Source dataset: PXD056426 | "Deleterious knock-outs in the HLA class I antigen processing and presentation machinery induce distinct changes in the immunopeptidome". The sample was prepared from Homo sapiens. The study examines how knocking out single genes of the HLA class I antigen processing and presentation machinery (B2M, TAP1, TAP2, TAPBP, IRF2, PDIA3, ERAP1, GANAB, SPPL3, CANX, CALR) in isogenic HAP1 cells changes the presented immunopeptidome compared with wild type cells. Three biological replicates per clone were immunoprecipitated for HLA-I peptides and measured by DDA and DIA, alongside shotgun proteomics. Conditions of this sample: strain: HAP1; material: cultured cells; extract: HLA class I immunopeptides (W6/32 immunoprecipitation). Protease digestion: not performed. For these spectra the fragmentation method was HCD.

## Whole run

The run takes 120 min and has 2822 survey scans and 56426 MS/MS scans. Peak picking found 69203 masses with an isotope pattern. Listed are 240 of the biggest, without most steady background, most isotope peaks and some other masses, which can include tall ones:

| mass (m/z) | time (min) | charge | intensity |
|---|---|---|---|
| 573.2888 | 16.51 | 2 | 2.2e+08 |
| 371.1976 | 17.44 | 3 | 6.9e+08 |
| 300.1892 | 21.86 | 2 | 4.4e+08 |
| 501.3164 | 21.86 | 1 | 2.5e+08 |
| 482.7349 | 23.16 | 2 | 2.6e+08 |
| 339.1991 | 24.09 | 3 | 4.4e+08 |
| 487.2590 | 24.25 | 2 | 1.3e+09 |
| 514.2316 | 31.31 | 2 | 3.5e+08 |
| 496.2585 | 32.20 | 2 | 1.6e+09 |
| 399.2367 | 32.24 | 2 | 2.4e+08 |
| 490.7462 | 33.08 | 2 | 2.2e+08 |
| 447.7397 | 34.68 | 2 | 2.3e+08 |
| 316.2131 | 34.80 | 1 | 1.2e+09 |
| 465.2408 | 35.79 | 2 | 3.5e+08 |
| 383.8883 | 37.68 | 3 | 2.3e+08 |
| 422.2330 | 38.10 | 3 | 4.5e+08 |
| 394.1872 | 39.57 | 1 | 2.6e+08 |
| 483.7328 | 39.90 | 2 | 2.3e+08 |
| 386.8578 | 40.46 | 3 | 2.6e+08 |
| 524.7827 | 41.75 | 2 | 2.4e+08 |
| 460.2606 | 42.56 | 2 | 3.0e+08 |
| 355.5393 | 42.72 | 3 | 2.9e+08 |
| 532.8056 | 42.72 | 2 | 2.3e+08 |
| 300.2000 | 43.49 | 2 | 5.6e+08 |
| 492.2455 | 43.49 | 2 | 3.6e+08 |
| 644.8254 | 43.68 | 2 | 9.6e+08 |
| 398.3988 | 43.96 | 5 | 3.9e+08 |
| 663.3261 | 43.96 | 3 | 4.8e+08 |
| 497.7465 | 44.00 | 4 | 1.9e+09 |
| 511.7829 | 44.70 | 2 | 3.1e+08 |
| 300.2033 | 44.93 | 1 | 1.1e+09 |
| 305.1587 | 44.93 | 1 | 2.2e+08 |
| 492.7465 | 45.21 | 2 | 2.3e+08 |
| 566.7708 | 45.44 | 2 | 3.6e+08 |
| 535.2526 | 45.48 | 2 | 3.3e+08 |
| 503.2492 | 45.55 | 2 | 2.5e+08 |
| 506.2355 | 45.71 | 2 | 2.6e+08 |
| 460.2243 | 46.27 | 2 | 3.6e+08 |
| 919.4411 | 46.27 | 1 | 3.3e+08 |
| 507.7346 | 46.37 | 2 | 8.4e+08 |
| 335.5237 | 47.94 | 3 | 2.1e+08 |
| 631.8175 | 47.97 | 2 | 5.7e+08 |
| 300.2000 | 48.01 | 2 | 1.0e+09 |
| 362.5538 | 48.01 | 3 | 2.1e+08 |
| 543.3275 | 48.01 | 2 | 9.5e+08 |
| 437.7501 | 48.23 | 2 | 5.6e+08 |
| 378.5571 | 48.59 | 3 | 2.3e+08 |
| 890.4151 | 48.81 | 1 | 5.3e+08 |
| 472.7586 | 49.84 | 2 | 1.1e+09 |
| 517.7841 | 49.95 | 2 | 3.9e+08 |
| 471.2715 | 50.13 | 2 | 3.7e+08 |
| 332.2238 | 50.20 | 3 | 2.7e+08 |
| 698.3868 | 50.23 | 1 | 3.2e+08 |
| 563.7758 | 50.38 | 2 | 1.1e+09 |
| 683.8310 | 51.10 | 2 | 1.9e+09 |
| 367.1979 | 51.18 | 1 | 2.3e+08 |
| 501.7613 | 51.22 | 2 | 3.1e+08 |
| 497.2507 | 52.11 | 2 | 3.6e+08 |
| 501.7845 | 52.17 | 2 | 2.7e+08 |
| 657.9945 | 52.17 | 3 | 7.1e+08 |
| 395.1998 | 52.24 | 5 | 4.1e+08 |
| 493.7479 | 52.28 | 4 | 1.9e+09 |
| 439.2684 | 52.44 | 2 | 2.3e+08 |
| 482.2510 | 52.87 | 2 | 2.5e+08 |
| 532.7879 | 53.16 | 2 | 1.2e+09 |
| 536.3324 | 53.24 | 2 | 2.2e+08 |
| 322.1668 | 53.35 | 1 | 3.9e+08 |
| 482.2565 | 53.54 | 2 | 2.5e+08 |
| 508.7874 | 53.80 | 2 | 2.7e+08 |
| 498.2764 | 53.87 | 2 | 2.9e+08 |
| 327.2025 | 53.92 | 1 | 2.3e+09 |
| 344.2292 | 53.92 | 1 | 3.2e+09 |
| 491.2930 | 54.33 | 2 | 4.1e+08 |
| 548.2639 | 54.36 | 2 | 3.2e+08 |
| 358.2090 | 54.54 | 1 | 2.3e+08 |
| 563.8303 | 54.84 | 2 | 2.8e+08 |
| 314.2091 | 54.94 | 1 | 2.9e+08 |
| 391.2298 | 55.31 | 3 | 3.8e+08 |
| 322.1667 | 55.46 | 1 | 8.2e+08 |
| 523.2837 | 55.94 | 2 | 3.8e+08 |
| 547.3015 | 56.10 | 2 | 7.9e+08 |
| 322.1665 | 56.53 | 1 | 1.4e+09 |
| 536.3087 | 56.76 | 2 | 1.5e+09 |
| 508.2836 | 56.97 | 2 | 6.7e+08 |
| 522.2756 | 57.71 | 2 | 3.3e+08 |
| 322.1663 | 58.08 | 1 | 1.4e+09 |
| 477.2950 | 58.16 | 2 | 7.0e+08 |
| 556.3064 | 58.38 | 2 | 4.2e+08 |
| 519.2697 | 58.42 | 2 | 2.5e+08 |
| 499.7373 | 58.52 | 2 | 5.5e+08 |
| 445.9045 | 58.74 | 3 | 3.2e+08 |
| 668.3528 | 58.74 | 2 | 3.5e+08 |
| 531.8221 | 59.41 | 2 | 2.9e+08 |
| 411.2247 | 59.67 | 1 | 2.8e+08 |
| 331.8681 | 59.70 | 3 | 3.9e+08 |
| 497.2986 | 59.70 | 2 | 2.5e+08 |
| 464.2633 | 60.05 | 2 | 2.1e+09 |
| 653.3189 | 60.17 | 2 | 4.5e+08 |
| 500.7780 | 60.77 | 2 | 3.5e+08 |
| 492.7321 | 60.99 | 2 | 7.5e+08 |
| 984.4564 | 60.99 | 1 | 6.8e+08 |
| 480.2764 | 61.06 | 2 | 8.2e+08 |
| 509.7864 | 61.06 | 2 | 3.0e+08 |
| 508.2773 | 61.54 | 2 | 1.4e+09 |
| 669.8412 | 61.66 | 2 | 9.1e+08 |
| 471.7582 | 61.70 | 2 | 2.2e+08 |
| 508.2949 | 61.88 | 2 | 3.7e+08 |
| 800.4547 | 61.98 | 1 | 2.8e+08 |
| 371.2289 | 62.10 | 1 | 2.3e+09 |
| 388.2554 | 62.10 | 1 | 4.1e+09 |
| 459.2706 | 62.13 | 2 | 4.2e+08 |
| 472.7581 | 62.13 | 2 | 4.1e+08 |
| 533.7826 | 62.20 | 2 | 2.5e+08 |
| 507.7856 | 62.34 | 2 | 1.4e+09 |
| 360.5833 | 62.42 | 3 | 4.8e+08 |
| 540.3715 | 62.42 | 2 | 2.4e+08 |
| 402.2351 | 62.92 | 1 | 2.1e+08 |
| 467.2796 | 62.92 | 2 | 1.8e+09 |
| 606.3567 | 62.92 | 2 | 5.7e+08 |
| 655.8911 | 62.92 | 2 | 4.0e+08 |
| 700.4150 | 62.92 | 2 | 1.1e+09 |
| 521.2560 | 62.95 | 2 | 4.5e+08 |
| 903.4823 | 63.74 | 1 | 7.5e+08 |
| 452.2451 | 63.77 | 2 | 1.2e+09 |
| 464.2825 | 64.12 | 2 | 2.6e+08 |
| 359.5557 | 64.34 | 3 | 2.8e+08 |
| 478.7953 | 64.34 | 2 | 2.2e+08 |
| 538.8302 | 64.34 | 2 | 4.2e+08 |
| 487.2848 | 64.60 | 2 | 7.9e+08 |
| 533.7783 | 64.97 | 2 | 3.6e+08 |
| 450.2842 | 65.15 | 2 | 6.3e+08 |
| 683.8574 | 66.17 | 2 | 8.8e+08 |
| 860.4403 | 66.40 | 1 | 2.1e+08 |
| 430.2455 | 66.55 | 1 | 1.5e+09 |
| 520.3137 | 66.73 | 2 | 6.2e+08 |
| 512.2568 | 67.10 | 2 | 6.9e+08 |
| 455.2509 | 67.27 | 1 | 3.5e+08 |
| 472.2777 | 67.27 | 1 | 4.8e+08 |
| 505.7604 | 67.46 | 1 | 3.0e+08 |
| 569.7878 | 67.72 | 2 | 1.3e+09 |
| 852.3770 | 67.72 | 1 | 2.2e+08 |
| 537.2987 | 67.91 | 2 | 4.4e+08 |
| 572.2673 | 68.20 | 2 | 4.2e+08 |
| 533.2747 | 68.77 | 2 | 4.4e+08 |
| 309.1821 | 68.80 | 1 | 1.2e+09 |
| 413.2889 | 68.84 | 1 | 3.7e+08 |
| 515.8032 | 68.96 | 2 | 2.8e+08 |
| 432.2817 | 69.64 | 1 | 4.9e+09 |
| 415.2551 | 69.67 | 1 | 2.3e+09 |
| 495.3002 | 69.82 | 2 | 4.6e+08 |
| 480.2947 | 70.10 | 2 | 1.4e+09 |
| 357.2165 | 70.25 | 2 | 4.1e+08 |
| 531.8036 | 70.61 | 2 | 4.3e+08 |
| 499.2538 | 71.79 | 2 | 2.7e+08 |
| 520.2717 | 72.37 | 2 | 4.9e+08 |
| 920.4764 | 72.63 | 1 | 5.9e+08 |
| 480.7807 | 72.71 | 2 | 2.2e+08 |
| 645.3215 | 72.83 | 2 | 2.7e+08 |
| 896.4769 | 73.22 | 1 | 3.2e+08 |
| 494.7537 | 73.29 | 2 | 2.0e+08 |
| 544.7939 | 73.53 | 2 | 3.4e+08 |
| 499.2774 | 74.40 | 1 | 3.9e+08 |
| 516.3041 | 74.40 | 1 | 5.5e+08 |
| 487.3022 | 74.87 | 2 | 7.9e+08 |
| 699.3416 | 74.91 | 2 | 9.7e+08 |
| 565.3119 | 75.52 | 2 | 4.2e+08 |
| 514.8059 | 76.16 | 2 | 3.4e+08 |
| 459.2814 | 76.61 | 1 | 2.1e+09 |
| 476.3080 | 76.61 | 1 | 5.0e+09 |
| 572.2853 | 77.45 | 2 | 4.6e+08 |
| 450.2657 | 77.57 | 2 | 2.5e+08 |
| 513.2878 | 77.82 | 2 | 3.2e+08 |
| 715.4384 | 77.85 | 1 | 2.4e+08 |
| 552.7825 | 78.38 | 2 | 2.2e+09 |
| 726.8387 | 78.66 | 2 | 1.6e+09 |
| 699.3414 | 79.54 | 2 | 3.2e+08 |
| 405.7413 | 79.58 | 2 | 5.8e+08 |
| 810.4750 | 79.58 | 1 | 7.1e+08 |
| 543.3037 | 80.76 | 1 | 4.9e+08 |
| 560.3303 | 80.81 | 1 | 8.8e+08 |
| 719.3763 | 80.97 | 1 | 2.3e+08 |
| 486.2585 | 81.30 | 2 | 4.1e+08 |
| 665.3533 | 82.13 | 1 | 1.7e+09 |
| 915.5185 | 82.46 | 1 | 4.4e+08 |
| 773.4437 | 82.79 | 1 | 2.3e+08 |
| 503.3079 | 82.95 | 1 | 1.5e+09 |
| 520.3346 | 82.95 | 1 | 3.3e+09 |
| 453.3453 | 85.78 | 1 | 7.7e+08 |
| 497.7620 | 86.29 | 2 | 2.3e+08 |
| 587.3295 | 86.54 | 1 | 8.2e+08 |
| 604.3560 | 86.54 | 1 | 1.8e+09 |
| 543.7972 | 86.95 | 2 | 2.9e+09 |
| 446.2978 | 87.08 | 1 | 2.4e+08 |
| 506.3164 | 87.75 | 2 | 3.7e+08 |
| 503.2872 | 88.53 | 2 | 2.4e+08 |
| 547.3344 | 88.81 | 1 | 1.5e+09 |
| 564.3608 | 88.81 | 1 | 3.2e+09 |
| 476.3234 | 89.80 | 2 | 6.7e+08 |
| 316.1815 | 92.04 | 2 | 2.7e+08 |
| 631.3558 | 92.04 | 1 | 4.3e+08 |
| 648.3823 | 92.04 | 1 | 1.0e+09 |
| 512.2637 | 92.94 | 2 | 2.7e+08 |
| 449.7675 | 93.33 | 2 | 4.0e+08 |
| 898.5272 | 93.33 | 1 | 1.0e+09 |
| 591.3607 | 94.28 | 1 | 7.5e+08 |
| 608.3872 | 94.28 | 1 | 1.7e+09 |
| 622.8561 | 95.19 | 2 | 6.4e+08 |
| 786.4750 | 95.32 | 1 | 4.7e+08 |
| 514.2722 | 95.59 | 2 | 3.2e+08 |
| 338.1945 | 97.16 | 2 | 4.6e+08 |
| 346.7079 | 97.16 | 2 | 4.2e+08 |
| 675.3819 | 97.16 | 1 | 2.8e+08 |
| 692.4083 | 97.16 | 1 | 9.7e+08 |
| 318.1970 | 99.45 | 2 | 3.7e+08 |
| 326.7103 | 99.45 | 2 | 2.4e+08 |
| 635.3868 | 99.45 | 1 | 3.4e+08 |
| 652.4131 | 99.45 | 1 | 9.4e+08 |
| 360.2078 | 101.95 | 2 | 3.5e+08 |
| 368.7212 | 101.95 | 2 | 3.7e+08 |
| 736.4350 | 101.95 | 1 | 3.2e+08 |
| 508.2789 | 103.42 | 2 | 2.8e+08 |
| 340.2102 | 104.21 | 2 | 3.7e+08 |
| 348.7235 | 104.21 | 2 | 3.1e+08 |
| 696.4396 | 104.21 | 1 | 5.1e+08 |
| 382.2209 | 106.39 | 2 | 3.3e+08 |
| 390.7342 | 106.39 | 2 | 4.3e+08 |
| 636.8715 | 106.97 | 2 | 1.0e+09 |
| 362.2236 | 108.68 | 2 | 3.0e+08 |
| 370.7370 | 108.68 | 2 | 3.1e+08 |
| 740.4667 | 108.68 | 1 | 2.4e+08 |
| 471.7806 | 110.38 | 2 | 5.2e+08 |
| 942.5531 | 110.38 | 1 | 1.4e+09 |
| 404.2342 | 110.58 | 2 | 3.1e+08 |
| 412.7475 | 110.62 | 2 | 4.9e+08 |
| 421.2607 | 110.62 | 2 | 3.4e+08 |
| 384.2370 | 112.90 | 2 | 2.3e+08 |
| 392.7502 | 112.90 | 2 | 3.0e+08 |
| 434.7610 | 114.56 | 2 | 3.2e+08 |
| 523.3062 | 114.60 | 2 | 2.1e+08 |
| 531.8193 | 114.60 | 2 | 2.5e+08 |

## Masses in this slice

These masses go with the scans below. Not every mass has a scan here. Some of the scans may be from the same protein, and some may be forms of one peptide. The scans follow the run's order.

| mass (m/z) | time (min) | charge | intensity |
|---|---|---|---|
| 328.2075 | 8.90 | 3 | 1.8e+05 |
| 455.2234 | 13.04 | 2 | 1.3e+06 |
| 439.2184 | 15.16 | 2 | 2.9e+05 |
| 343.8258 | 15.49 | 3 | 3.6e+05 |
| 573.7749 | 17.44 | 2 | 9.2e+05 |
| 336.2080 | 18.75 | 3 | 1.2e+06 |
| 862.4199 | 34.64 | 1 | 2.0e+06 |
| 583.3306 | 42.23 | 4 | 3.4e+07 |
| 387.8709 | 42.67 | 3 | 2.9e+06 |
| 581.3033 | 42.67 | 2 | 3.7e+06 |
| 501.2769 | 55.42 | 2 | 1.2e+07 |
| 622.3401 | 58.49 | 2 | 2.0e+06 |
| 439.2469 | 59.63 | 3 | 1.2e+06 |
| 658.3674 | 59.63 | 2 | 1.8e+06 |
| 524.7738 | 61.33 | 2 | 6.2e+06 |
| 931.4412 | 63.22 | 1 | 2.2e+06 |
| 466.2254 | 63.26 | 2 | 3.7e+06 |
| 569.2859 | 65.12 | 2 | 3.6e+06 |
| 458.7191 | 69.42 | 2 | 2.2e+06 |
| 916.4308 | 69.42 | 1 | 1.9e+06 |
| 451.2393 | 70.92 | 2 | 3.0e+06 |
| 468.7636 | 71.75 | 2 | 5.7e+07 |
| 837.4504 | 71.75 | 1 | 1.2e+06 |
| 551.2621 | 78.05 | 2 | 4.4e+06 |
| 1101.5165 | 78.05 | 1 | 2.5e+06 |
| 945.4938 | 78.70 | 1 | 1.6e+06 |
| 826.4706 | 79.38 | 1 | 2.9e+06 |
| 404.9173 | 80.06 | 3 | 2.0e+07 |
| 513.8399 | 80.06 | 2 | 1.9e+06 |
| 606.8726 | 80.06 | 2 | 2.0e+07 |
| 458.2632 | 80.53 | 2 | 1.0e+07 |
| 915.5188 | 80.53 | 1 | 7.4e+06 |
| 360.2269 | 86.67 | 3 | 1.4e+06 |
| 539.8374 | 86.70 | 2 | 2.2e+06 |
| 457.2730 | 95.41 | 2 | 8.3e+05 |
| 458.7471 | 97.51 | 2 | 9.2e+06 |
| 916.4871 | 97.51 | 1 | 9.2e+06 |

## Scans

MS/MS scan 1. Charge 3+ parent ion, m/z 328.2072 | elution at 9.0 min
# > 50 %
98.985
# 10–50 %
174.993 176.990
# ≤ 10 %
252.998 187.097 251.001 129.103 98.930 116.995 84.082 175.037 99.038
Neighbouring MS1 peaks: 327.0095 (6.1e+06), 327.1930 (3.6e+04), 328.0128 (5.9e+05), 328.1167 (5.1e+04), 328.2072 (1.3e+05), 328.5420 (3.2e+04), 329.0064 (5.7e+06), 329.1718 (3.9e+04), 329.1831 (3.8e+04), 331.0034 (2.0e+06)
Best hit: no reliable match

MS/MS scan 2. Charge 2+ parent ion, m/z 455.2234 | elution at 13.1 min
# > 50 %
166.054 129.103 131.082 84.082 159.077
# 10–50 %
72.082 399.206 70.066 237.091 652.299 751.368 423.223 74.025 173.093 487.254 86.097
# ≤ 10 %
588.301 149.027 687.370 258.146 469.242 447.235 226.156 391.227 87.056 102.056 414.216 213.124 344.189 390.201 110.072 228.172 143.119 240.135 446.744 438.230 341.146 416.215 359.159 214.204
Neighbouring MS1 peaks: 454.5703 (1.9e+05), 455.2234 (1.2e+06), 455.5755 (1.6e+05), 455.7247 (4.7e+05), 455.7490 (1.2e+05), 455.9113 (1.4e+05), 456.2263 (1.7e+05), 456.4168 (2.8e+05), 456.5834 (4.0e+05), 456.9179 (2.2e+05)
Best hit: SAVKEGTAM[Oxidation] (confidence 0.99)
Protein: Protein bicaudal C homolog 1 (BICC1, Q9H694)
Fragment annotation:
72.082 imm. V
84.082 imm. K-17
102.056 imm. E
131.082 a2
159.077 b2
166.054 y1
173.093 y2-64
228.172 internal VK
237.091 y2
240.135 b3-18
258.146 b3
359.159 internal EGTA
416.215 internal KEGT
423.223 precursor-64(2+)
588.301 y6-64
652.299 y6
687.370 y7-64
751.368 y7

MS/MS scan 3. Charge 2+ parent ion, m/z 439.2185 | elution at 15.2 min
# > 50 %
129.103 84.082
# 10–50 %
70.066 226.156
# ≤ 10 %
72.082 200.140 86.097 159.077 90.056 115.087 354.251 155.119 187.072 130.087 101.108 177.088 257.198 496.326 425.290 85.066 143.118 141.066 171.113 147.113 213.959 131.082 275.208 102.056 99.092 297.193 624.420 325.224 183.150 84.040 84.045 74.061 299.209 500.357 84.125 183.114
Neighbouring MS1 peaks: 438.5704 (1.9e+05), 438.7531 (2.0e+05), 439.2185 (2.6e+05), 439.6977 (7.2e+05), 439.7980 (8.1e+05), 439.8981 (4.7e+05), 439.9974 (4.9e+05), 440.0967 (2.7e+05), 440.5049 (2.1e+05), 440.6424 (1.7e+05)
Best hit: none found

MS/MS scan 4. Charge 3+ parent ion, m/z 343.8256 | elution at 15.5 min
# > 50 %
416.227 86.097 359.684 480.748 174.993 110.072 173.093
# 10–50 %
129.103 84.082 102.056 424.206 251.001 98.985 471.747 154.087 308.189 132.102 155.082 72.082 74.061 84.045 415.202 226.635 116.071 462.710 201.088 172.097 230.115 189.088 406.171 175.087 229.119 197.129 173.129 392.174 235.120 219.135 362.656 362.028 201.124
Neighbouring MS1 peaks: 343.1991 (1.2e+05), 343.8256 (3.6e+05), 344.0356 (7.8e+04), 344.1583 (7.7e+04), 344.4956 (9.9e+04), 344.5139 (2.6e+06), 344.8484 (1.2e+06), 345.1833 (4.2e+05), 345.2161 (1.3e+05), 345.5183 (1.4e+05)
Best hit: SERGDEHSL (confidence 0.70); TAENVNNGNP (confidence 0.05); anything else (confidence 0.25)
Protein: Ubiquitin carboxyl-terminal hydrolase 54 (USP54, Q70EL1), if the peptide is right
Fragment annotation, taking the likeliest candidate:
84.045 imm. E-18
86.097 imm. L/I
102.056 imm. E
110.072 imm. H
132.102 y1
189.088 a2
201.124 y2-18
219.135 y2
406.171 b7(2+)
462.710 y8-18(2+)

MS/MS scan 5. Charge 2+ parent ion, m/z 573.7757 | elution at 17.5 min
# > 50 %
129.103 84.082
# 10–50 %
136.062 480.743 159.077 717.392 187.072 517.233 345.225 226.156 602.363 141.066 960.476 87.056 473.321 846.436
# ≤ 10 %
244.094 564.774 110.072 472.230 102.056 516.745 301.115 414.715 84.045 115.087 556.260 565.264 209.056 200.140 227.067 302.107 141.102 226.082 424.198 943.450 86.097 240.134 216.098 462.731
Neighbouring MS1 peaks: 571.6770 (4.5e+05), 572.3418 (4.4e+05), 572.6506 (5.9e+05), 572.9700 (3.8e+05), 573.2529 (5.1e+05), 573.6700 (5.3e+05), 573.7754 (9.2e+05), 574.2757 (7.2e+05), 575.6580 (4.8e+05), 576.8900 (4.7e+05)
Best hit: GENEDEKGRL (confidence 0.99)
Protein: TELO2-interacting protein 2 (TTI2, Q6NXR4)
Fragment annotation:
84.045 imm. E-18
84.082 imm. K-17
86.097 imm. L/I
87.056 imm. N
102.056 imm. E
159.077 a2
187.072 b2
301.115 b3
345.225 y3
414.715 y7-18(2+)
472.230 y8-17(2+)
473.321 y4
480.743 y8(2+)
564.774 precursor-18(2+)
565.264 precursor-17(2+)
602.363 y5
717.392 y6
846.436 y7
943.450 y8-17
960.476 y8

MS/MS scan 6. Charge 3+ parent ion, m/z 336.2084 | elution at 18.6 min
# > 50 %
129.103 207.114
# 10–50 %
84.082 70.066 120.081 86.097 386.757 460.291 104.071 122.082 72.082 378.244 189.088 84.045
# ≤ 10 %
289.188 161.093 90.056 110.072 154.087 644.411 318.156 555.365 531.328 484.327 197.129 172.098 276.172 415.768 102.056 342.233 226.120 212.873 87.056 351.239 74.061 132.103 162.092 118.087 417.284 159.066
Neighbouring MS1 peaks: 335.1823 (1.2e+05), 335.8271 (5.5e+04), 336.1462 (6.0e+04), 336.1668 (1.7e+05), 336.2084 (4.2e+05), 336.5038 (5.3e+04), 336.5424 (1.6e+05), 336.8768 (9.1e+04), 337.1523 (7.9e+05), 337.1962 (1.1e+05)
Best hit: SFKLNKKAA (confidence 0.99)
Protein: Histone H1.2 (H1-2, P16403) (or a close relative)
Fragment annotation:
84.082 imm. K-17
86.097 imm. L/I
87.056 imm. N
90.056 y1
120.081 imm. F
161.093 y2
207.114 a2
289.188 y3
378.244 y7-17(2+)
386.757 y7(2+)
417.284 y4
460.291 y8(2+)
484.327 internal KLNK
531.328 y5
644.411 y6

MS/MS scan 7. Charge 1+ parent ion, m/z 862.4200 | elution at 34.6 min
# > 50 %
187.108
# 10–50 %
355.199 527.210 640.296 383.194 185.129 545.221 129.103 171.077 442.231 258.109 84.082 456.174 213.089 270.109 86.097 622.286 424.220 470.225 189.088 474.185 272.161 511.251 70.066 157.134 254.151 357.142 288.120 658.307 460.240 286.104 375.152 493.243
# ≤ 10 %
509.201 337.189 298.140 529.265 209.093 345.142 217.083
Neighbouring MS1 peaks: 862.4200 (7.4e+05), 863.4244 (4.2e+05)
Best hit: ALSTSSEPA (confidence 0.99)
Protein: Large ribosomal subunit protein uL18m (MRPL18, Q9H0U6)
Fragment annotation:
70.066 imm. P
86.097 imm. L/I
157.134 a2
185.129 b2
187.108 y2
272.161 b3
298.140 y3-18
355.199 b4-18
442.231 b5-18
460.240 b5
529.265 b6-18
658.307 b7-18

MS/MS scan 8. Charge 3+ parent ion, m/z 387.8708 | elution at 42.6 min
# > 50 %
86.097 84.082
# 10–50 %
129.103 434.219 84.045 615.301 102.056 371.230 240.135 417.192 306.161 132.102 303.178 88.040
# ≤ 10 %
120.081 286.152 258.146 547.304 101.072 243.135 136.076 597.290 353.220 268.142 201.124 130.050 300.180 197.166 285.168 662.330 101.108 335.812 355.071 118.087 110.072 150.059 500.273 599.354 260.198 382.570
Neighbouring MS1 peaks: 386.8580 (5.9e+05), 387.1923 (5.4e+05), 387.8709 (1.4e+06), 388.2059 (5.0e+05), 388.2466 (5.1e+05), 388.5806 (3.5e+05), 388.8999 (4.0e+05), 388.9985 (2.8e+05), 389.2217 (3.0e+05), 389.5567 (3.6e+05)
Best hit: KEIEDLQRM (confidence 0.99)
Protein: Unconventional myosin-X (MYO10, Q9HD67)
Fragment annotation:
84.045 imm. E-18
84.082 imm. K-17
86.097 imm. L/I
88.040 imm. D
101.072 imm. Q
101.108 a1
102.056 imm. E
150.059 y1
240.135 b2-18
243.135 internal EI
258.146 b2
285.168 internal QR
306.161 y2
353.220 b3-18
371.230 b3
417.192 y3-17
434.219 y3
500.273 b4
547.304 y4
597.290 b5-18
615.301 b5
662.330 y5

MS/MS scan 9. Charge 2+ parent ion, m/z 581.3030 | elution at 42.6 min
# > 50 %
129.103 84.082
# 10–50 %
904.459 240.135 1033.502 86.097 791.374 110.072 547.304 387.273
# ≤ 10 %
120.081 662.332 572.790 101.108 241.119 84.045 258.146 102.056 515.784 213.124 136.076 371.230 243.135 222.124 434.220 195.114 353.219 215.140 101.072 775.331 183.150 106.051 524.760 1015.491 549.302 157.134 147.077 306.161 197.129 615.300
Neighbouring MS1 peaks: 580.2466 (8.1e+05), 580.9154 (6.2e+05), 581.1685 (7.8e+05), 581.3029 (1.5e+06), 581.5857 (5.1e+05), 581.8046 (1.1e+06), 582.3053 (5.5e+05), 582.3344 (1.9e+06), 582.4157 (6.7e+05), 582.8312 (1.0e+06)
The same neutral mass as scan 8, in a different charge state and at about the same time. Recurring here: that scan's b2, b3, b5, y2, y3, y4 and y5.
Best hit: KEIEDLQRM (confidence 0.99)
Protein: Unconventional myosin-X (MYO10, Q9HD67)
Fragment annotation:
84.045 imm. E-18
84.082 imm. K-17
86.097 imm. L/I
101.072 imm. Q
101.108 a1
102.056 imm. E
240.135 b2-18
241.119 b2-17
258.146 b2
306.161 y2
353.219 b3-18
371.230 b3
434.220 y3
547.304 y4
572.790 precursor-17(2+)
615.300 b5
662.332 y5
791.374 y6
904.459 y7
1015.491 y8-18
1033.502 y8

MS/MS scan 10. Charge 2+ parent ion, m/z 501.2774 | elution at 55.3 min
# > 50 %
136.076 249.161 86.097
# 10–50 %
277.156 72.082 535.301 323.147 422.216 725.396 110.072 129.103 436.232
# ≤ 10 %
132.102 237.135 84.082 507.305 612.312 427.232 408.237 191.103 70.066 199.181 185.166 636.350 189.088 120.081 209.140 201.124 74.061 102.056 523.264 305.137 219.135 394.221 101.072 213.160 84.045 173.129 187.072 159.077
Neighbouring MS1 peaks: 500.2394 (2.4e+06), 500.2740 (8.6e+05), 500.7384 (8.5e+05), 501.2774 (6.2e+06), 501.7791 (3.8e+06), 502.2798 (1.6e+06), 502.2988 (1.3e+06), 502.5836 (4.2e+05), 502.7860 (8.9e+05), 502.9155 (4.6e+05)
Best hit: YLIGQHVTA (confidence 0.99)
Protein: F-box only protein 21 (FBXO21, O94952)
Fragment annotation:
72.082 imm. V
74.061 imm. T
84.045 imm. Q-17
86.097 imm. L/I
101.072 imm. Q
110.072 imm. H
136.076 imm. Y
173.129 internal VT-28
191.103 y2
201.124 internal VT
209.140 internal HV-28
237.135 internal HV
249.161 a2
277.156 b2
323.147 internal GQH
422.216 internal GQHV
427.232 y4
436.232 internal IGQH
612.312 y6
725.396 y7

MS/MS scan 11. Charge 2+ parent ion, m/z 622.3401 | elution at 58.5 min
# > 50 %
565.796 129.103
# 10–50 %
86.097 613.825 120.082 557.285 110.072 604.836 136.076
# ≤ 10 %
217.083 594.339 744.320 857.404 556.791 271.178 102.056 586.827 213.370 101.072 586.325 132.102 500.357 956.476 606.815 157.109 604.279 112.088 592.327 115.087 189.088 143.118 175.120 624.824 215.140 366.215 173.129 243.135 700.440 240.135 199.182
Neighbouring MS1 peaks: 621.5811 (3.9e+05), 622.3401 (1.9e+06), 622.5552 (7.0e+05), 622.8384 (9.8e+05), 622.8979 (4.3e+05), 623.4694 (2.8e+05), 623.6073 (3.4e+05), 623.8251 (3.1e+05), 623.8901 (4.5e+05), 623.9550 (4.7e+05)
Best hit: REEEAELVRL (confidence 0.99)
Protein: Alpha-ketoglutarate-dependent dioxygenase alkB homolog 4 (ALKBH4, Q9NXW9)
Fragment annotation:
86.097 imm. L/I
102.056 imm. E
112.088 imm. R-17
132.102 y1
271.178 y2-17
500.357 y4
556.791 b9(2+)
613.825 precursor-17(2+)
700.440 y6
744.320 b6
857.404 b7
956.476 b8

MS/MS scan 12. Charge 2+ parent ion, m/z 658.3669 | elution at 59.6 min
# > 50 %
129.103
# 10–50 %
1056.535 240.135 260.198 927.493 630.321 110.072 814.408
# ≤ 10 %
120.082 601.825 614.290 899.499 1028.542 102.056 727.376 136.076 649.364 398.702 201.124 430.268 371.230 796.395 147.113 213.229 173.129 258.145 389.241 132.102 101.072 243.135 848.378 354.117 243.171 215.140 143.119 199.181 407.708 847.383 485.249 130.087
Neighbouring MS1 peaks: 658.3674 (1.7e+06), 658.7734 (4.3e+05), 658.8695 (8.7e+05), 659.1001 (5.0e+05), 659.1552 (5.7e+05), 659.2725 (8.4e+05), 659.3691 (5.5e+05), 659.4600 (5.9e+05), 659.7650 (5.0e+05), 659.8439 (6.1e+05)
Best hit: REAQELSLEKL (confidence 0.99)
Protein: TraB domain-containing protein (TRABD, Q9H4I3)
Fragment annotation:
101.072 imm. Q
102.056 imm. E
132.102 y1
243.171 y2-17
260.198 y2
371.230 y3-18
389.241 y3
398.702 b7-18(2+)
407.708 b7(2+)
485.249 b4
614.290 b5
649.364 precursor-18(2+)
727.376 b6
796.395 b7-18
814.408 b7
899.499 a8
927.493 b8
1028.542 a9
1056.535 b9

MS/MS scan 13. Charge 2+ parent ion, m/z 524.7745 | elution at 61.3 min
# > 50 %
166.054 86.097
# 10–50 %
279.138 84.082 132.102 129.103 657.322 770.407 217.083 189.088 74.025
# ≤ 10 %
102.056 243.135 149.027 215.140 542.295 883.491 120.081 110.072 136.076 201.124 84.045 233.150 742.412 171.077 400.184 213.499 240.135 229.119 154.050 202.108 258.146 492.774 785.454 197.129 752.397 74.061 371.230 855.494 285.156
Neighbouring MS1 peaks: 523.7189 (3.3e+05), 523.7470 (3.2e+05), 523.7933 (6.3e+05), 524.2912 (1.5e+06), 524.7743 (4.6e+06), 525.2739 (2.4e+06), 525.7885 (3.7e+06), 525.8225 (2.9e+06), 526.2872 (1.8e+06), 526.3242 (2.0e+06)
Best hit: KENGIDIIM[Oxidation] (confidence 0.99)
Protein: Unconventional myosin-X (MYO10, Q9HD67)
Fragment annotation:
84.045 imm. E-18
84.082 imm. K-17
86.097 imm. L/I
102.056 imm. E
166.054 y1
201.124 internal ID-28
215.140 y2-64
229.119 internal ID
240.135 b2-18
258.146 b2
279.138 y2
285.156 internal NGI
400.184 internal NGID
492.774 precursor-64(2+)
542.295 b5
657.322 b6
742.412 a7
752.397 b7-18
770.407 b7
855.494 a8
883.491 b8

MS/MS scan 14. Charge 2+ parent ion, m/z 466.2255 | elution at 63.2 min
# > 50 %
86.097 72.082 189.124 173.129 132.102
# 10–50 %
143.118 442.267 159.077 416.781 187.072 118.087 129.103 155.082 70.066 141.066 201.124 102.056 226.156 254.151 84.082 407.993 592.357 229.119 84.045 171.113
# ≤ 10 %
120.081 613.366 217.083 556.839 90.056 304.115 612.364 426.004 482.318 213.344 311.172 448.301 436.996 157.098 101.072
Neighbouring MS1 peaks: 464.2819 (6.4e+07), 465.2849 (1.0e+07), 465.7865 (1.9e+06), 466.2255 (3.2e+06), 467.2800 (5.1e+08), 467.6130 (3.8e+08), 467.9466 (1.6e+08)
Best hit: GESDTPGVGL (confidence 0.90)
Protein: Puratrophin-1 (PLEKHG4, Q58EX7)
Fragment annotation:
70.066 imm. P
72.082 imm. V
84.045 imm. E-18
86.097 imm. L/I
102.056 imm. E
129.103 internal GV-28
132.102 y1
155.082 internal PG
157.098 internal GV
159.077 a2
171.113 y2-18
187.072 b2
189.124 y2
217.083 internal ES
254.151 internal PGV
304.115 internal SDT
311.172 internal PGVG
442.267 y5

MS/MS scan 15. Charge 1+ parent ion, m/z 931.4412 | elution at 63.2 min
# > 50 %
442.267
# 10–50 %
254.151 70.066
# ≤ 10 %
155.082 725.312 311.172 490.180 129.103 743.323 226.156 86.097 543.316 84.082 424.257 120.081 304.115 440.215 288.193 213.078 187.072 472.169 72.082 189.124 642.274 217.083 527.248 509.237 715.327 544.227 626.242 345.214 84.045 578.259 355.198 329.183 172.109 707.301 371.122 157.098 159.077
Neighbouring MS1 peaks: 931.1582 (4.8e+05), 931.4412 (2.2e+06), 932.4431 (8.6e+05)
The same neutral mass as scan 14, at another charge and at about the same time. Shared peaks include scan 14's b2, y2 and y5.
Best hit: GESDTPGVGL (confidence 0.99)
Protein: Puratrophin-1 (PLEKHG4, Q58EX7)
Fragment annotation:
70.066 imm. P
72.082 imm. V
84.045 imm. E-18
86.097 imm. L/I
129.103 internal GV-28
155.082 internal PG
157.098 internal GV
159.077 a2
187.072 b2
189.124 y2
217.083 internal ES
254.151 internal PGV
288.193 y3
304.115 internal SDT
311.172 internal PGVG
345.214 y4
355.198 internal TPGV
442.267 y5
472.169 b5-18
490.180 b5
543.316 y6
626.242 b7-18
715.327 a8
725.312 b8-18
743.323 b8

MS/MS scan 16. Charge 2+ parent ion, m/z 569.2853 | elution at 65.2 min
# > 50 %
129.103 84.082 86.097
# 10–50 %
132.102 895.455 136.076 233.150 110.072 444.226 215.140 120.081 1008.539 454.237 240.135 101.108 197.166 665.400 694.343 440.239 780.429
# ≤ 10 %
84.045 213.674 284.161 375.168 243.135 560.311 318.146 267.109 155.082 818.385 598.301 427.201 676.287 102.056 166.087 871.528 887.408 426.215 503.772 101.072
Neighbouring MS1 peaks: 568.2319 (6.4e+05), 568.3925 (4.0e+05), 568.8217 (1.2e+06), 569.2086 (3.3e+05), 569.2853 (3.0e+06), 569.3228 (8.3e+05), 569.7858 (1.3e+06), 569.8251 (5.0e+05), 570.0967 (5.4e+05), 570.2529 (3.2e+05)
Best hit: KEWPGYGSTL (confidence 0.99)
Protein: Unconventional myosin-X (MYO10, Q9HD67)
Fragment annotation:
84.045 imm. E-18
84.082 imm. K-17
86.097 imm. L/I
101.108 a1
102.056 imm. E
132.102 y1
136.076 imm. Y
215.140 y2-18
233.150 y2
240.135 b2-18
318.146 internal PGY
375.168 internal PGYG
426.215 b3-18
427.201 b3-17
444.226 b3
598.301 b5
694.343 y7
818.385 b7
887.408 b8-18
Another precursor seems to contribute: KIDDTIRYL (2+, m/z 568.82): y5 665.400, y6 780.429, y7 895.455, y8 1008.539

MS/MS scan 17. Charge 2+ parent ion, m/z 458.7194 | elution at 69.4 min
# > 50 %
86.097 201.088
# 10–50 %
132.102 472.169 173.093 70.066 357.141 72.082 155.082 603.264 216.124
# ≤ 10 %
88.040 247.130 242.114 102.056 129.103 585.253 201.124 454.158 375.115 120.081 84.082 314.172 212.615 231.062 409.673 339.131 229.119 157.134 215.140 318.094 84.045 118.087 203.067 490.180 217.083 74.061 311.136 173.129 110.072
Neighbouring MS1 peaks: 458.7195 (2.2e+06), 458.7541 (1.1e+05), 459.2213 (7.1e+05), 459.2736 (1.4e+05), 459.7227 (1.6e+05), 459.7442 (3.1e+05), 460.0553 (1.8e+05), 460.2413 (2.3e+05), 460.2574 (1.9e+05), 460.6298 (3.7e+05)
Best hit: AELPGSDDL (confidence 0.99)
Protein: Refilin-B (RFLNB, Q8N5W9)
Fragment annotation:
70.066 imm. P
84.045 imm. E-18
86.097 imm. L/I
88.040 imm. D
102.056 imm. E
132.102 y1
155.082 internal PG
173.093 a2
201.088 b2
203.067 internal SD
229.119 y2-18
231.062 internal DD
242.114 internal PGS
247.130 y2
314.172 b3
318.094 internal SDD
357.141 internal PGSD
375.115 internal GSDD
472.169 internal PGSDD
585.253 y6-18
603.264 y6

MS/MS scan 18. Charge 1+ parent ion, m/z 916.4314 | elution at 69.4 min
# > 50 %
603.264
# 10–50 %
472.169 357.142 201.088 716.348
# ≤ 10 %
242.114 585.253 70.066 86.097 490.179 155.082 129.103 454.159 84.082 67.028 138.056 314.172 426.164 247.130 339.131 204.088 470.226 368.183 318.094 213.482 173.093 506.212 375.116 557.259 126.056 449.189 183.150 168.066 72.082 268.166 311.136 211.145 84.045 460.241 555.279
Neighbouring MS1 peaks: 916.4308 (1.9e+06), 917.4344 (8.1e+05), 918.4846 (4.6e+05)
The same neutral mass as scan 17, in a different charge state and at about the same time. Recurring here: scan 17's b2, b3, y2 and y6.
Best hit: AELPGSDDL (confidence 0.99)
Protein: Refilin-B (RFLNB, Q8N5W9)
Fragment annotation:
70.066 imm. P
84.045 imm. E-18
86.097 imm. L/I
155.082 internal PG
173.093 a2
183.150 internal LP-28
201.088 b2
211.145 internal LP
242.114 internal PGS
247.130 y2
268.166 internal LPG
314.172 b3
318.094 internal SDD
357.142 internal PGSD
375.116 internal GSDD
449.189 y4
472.169 internal PGSDD
506.212 y5
555.279 b6
585.253 y6-18
603.264 y6
716.348 y7

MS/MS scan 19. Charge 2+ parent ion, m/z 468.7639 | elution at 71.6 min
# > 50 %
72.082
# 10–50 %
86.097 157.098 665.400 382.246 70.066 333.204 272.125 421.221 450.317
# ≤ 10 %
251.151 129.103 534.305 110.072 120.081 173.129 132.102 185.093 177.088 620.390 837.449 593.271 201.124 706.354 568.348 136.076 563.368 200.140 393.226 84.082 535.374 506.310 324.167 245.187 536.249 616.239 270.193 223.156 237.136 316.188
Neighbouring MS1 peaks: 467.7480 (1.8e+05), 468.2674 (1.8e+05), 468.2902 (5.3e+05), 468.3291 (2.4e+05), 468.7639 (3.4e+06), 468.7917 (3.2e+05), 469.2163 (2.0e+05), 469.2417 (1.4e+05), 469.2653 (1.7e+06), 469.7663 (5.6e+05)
Best hit: VGDPSVHLL (confidence 0.99)
Protein: F-box/LRR-repeat protein 19 (FBXL19, Q6PCT2)
Fragment annotation:
70.066 imm. P
72.082 imm. V
86.097 imm. L/I
110.072 imm. H
129.103 a2
132.102 y1
157.098 b2
185.093 internal PS
223.156 internal HL-28
237.136 internal VH
245.187 y2
251.151 internal HL
272.125 b3
324.167 internal SVH
333.204 y6(2+)
382.246 y3
421.221 internal PSVH
534.305 internal PSVHL
568.348 y5
665.400 y6
837.449 y8

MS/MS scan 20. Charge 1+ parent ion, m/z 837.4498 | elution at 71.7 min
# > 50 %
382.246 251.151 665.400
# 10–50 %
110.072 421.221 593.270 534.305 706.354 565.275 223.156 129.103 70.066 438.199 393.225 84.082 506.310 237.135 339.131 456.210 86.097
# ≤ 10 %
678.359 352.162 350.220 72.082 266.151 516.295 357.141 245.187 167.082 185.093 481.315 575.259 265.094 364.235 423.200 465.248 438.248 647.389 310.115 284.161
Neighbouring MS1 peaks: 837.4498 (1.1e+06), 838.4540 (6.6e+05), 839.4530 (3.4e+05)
Against scan 19, this peptide measures about 99.07 Da lighter. Shared peaks include that scan's y2, y3 and y6.
Best hit: GDPSVHLL (confidence 0.99)
Protein: F-box/LRR-repeat protein 19 (FBXL19, Q6PCT2)
Fragment annotation:
70.066 imm. P
72.082 imm. V
86.097 imm. L/I
110.072 imm. H
167.082 internal PS-18
185.093 internal PS
223.156 internal HL-28
237.135 internal VH
245.187 y2
251.151 internal HL
266.151 internal PSV-18
284.161 internal PSV
339.131 b4-18
350.220 internal VHL
357.141 b4
364.235 y3-18
382.246 y3
421.221 internal PSVH
438.199 b5-18
456.210 b5
481.315 y4
534.305 internal PSVHL
565.275 a6
575.259 b6-18
593.270 b6
647.389 y6-18
665.400 y6
678.359 a7
706.354 b7

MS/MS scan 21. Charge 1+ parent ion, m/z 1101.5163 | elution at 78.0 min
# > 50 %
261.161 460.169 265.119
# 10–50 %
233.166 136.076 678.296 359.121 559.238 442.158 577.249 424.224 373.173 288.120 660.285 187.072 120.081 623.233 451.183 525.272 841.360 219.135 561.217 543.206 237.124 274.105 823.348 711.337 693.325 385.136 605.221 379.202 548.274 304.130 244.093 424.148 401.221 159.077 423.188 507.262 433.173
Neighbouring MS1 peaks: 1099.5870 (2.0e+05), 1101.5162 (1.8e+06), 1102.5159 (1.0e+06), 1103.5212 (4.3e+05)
Best hit: FLYTGEGDTV (confidence 0.99)
Protein: E3 ubiquitin-protein ligase XIAP (XIAP, P98170)
Fragment annotation:
120.081 imm. F
136.076 imm. Y
159.077 internal TG
187.072 internal GE
219.135 y2
233.166 a2
237.124 internal YT-28
244.093 internal GEG
261.161 b2
265.119 internal YT
274.105 internal GDT
288.120 internal TGE
359.121 internal GEGD
373.173 y4-18
424.224 b3
451.183 internal YTGE
525.272 b4
559.238 y6-18
577.249 y6
660.285 y7-18
678.296 y7
693.325 b6-18
711.337 b6
823.348 y8-18
841.360 y8

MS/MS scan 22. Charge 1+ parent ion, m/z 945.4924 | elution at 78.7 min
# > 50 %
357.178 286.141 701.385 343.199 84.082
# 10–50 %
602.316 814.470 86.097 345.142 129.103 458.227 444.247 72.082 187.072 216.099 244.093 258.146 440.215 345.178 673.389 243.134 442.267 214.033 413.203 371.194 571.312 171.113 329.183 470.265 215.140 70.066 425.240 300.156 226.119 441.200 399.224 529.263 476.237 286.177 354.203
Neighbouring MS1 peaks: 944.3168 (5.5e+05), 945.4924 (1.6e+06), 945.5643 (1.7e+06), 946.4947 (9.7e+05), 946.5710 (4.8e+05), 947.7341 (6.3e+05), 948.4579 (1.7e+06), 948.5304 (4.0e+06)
Best hit: GEVALTNEL (confidence 0.98)
Protein: Coiled-coil domain-containing protein 110 (CCDC110, Q8TBZ0)
Fragment annotation:
72.082 imm. V
86.097 imm. L/I
187.072 b2
243.134 y2-18
258.146 a3
286.141 b3
286.177 internal ALT
300.156 internal EVA
329.183 a4
345.142 internal TNE
357.178 b4
442.267 a5
458.227 y4-18
470.265 b5
476.237 y4
571.312 b6

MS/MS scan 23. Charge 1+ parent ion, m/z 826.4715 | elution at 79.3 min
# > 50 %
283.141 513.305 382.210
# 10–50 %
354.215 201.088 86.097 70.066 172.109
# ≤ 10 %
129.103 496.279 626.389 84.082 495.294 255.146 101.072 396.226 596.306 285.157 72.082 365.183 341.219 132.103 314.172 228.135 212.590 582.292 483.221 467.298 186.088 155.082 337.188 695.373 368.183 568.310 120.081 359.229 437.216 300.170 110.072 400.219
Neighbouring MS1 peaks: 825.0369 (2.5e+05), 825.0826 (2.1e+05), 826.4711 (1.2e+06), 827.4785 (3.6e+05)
Best hit: AELPGQVI (confidence 0.99)
Protein: Transmembrane protein 245 (TMEM245, Q9H330)
Fragment annotation:
70.066 imm. P
72.082 imm. V
86.097 imm. L/I
101.072 imm. Q
132.103 y1
201.088 b2
283.141 internal PGQ
285.157 internal GQV
314.172 b3
341.219 y3-18
359.229 y3
382.210 internal PGQV
396.226 internal LPGQ
496.279 y5-17
513.305 y5
568.310 a6
596.306 b6
626.389 y6
695.373 b7

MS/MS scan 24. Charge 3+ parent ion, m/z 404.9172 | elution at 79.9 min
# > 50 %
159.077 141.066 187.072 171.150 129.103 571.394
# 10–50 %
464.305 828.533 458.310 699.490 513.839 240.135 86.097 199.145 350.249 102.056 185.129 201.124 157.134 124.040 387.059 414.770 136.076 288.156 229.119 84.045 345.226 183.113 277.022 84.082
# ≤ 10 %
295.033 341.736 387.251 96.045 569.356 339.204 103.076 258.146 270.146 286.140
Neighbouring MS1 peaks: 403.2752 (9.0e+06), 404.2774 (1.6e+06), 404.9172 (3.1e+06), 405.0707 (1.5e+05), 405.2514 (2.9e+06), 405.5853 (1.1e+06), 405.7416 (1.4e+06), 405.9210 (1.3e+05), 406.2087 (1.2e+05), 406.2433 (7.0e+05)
Best hit: GEVVEKLIRGL (confidence 0.99)
Protein: Unconventional myosin-X (MYO10, Q9HD67)
Fragment annotation:
84.045 imm. E-18
84.082 imm. K-17
86.097 imm. L/I
102.056 imm. E
159.077 a2
171.150 internal VV-28
187.072 b2
199.145 internal VV
201.124 internal EV-28
229.119 internal EV
258.146 a3
286.140 b3
341.736 y6-17(2+)
345.226 y3
350.249 y6(2+)
414.770 y7(2+)
458.310 y4
464.305 y8(2+)
513.839 y9(2+)
569.356 y10-18(2+)
571.394 y5
699.490 y6
828.533 y7

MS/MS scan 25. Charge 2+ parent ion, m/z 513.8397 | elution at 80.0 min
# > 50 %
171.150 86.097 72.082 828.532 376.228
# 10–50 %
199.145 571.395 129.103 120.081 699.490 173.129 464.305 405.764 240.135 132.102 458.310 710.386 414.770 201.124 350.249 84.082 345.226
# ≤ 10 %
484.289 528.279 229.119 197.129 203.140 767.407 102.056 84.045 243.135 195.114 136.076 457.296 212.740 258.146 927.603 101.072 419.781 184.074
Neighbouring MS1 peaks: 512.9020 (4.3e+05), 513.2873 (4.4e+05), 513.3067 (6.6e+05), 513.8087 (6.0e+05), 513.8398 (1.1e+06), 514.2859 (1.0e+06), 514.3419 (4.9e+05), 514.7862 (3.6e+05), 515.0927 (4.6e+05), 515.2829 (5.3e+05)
Relative to scan 24, this peptide measures about 186.06 Da lighter. The peaks in common include that scan's y3, y4, y5, y6, y6(2+), y7, y7(2+) and y8(2+).
Best hit: VVEKLIRGL (confidence 0.99)
Protein: Unconventional myosin-X (MYO10, Q9HD67)
Fragment annotation:
72.082 imm. V
84.045 imm. E-18
84.082 imm. K-17
86.097 imm. L/I
102.056 imm. E
132.102 y1
171.150 a2
199.145 b2
201.124 internal VE-28
229.119 internal VE
240.135 internal EK-18
258.146 internal EK
345.226 y3
350.249 y6(2+)
405.764 y7-18(2+)
414.770 y7(2+)
419.781 b7(2+)
458.310 y4
464.305 y8(2+)
571.395 y5
699.490 y6
828.532 y7
927.603 y8

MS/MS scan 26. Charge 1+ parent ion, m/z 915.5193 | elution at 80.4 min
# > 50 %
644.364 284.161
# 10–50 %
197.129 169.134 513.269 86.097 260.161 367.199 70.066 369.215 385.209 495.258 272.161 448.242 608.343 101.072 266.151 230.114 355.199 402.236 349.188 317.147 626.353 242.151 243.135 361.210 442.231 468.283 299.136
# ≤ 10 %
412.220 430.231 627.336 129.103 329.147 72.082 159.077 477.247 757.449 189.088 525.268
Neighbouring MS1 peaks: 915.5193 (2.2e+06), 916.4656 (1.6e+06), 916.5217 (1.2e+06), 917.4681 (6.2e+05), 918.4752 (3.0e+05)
Best hit: SAIPVSTQL (confidence 0.99)
Protein: Protein bicaudal C homolog 1 (BICC1, Q9H694)
Fragment annotation:
70.066 imm. P
72.082 imm. V
86.097 imm. L/I
101.072 imm. Q
159.077 b2
169.134 internal PV-28
189.088 internal ST
197.129 internal PV
230.114 internal TQ
242.151 y2-18
260.161 y2
266.151 internal PVS-18
272.161 b3
284.161 internal PVS
299.136 internal STQ-18
317.147 internal STQ
361.210 y3
369.215 b4
385.209 internal PVST
430.231 y4-18
448.242 y4
468.283 b5
513.269 internal PVSTQ
626.353 y6-18
627.336 y6-17
644.364 y6
757.449 y7

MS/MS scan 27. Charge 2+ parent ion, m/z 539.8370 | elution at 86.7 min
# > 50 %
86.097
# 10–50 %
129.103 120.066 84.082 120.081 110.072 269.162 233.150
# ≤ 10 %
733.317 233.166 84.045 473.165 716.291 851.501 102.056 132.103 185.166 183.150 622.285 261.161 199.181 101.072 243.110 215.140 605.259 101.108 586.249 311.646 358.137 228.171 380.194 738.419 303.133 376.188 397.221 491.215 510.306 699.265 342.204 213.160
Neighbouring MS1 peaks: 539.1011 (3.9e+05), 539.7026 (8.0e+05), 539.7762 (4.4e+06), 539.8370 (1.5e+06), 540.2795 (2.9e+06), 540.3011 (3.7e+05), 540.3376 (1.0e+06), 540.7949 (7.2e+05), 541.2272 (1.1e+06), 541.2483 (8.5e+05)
Best hit: KVLDILQHI (confidence 0.99)
Protein: F-box only protein 21 (FBXO21, O94952)
Fragment annotation:
84.045 imm. Q-17
84.082 imm. K-17
86.097 imm. L/I
101.072 imm. Q
101.108 a1
110.072 imm. H
132.103 y1
185.166 internal VL-28
213.160 internal VL
228.171 b2
269.162 y2
342.204 internal LDI
380.194 y3-17
397.221 y3
510.306 y4
738.419 y6
851.501 y7

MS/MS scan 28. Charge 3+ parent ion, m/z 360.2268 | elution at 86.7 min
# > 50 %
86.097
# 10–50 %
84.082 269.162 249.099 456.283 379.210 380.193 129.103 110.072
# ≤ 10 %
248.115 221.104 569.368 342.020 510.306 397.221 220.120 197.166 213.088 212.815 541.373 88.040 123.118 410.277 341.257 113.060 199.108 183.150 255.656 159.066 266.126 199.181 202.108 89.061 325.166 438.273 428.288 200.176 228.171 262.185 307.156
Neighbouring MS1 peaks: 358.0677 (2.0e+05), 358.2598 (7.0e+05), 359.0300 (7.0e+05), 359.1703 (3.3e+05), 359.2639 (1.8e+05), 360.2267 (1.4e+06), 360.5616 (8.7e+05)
The same neutral mass as scan 27, in a different charge state and at about the same time. Recurring here: that scan's b2, y2, y3 and y4.
Best hit: KVLDILQHI (confidence 0.99)
Protein: F-box only protein 21 (FBXO21, O94952)
Fragment annotation:
84.082 imm. K-17
86.097 imm. L/I
88.040 imm. D
110.072 imm. H
200.176 a2
228.171 b2
255.656 y4(2+)
266.126 internal QH
269.162 y2
341.257 b3
379.210 y3-18
380.193 y3-17
397.221 y3
428.288 a4
438.273 b4-18
456.283 b4
510.306 y4
541.373 a5
569.368 b5

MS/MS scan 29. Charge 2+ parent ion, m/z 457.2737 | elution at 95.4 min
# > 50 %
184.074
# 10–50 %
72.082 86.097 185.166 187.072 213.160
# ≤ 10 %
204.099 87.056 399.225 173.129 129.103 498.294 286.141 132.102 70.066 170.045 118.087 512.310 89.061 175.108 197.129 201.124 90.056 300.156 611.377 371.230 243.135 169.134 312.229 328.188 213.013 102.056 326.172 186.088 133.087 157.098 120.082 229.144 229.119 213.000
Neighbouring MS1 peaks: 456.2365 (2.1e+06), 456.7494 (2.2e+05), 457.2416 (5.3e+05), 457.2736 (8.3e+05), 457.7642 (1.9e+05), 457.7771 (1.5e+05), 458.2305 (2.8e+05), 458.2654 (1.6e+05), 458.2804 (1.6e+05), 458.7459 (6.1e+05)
Best hit: VLVADLVNA (confidence 0.95)
Protein: E3 ubiquitin-protein ligase XIAP (XIAP, P98170)
Fragment annotation:
72.082 imm. V
86.097 imm. L/I
87.056 imm. N
90.056 y1
185.166 a2
186.088 y2-18
187.072 y2-17
201.124 internal DL-28
204.099 y2
213.160 b2
229.119 internal DL
286.141 y3-17
300.156 internal ADL
312.229 b3
328.188 internal DLV
399.225 y4-17
498.294 b5
611.377 b6

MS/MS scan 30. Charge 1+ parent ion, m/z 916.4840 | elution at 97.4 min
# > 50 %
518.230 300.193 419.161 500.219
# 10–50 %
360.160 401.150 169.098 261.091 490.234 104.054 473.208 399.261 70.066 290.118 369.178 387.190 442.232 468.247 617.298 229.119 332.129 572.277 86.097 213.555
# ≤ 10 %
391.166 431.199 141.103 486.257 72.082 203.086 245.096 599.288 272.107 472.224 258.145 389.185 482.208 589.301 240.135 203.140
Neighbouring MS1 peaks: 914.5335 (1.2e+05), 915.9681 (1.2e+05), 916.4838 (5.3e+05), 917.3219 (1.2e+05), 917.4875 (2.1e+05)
Best hit: SAMEVVPAL (confidence 0.99)
Protein: F-box only protein 21 (FBXO21, O94952)
Fragment annotation:
70.066 imm. P
72.082 imm. V
86.097 imm. L/I
104.054 imm. M
141.103 internal PA-28
169.098 internal PA
203.086 internal AM
203.140 y2
229.119 internal EV
261.091 internal ME
290.118 b3
300.193 y3
332.129 internal AME
360.160 internal MEV
391.166 a4
399.261 y4
401.150 b4-18
419.161 b4
431.199 internal AMEV
490.234 a5
500.219 b5-18
518.230 b5
589.301 a6
599.288 b6-18
617.298 b6

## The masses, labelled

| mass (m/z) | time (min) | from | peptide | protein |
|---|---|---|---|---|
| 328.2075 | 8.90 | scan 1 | unassigned | - |
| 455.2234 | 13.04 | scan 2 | SAVKEGTAM[Oxidation] | BICC1 |
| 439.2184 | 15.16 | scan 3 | unassigned | - |
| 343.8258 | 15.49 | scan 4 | SERGDEHSL (uncertain) | USP54, if the peptide is right |
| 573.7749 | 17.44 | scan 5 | GENEDEKGRL | TTI2 |
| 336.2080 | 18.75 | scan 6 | SFKLNKKAA | H1-2 (or a close relative) |
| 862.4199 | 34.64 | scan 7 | ALSTSSEPA | MRPL18 |
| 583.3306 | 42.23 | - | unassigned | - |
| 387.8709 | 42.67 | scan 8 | KEIEDLQRM | MYO10 |
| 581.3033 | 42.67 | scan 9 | KEIEDLQRM | MYO10 |
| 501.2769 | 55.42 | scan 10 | YLIGQHVTA | FBXO21 |
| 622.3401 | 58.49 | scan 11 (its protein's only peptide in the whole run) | REEEAELVRL | ALKBH4 (rests on one peptide) |
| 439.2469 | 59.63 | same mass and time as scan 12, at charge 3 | REAQELSLEKL | TRABD |
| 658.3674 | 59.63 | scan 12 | REAQELSLEKL | TRABD |
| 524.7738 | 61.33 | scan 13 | KENGIDIIM[Oxidation] | MYO10 |
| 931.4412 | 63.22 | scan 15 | GESDTPGVGL | PLEKHG4 |
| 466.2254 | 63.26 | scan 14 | GESDTPGVGL | PLEKHG4 |
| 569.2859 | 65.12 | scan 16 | KEWPGYGSTL | MYO10 |
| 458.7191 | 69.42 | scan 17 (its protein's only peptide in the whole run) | AELPGSDDL | RFLNB (rests on one peptide) |
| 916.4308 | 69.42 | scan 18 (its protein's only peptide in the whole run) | AELPGSDDL | RFLNB (rests on one peptide) |
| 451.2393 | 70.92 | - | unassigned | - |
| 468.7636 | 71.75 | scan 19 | VGDPSVHLL | FBXL19 |
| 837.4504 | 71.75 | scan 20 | GDPSVHLL | FBXL19 |
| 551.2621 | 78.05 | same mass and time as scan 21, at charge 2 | FLYTGEGDTV | XIAP |
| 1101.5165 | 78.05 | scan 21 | FLYTGEGDTV | XIAP |
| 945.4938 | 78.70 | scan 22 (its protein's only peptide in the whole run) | GEVALTNEL | CCDC110 (rests on one peptide) |
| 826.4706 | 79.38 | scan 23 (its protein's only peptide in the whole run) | AELPGQVI | TMEM245 (rests on one peptide) |
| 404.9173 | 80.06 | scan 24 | GEVVEKLIRGL | MYO10 |
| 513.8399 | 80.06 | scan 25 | VVEKLIRGL | MYO10 |
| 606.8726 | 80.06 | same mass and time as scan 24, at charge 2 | GEVVEKLIRGL | MYO10 |
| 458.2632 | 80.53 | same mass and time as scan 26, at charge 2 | SAIPVSTQL | BICC1 |
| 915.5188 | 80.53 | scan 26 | SAIPVSTQL | BICC1 |
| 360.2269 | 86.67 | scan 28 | KVLDILQHI | FBXO21 |
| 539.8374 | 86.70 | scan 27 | KVLDILQHI | FBXO21 |
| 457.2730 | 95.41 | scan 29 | VLVADLVNA | XIAP |
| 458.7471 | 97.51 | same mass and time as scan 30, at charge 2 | SAMEVVPAL | FBXO21 |
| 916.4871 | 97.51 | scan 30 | SAMEVVPAL | FBXO21 |

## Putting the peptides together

- Scans 2 and 26: 2 peptides of Protein bicaudal C homolog 1 (BICC1, Q9H694). These scans cover residues 262-270 and 281-289 of its 974 residues.
- Scans 8, 9, 13, 16, 24 and 25: 5 peptides of Unconventional myosin-X (MYO10, Q9HD67). These scans cover residues 895-903, 1275-1283, 1723-1733 and 1948-1957 of its 2058 residues.
- Scans 10, 27, 28 and 30: 3 peptides of F-box only protein 21 (FBXO21, O94952). These scans cover residues 8-16, 365-373 and 449-457 of its 628 residues.
- Scans 19 and 20: 2 peptides of F-box/LRR-repeat protein 19 (FBXL19, Q6PCT2). These scans cover residues 610-618 of its 694 residues.
- Scans 21 and 29: 2 peptides of E3 ubiquitin-protein ligase XIAP (XIAP, P98170). These scans cover residues 52-61 and 409-417 of its 497 residues.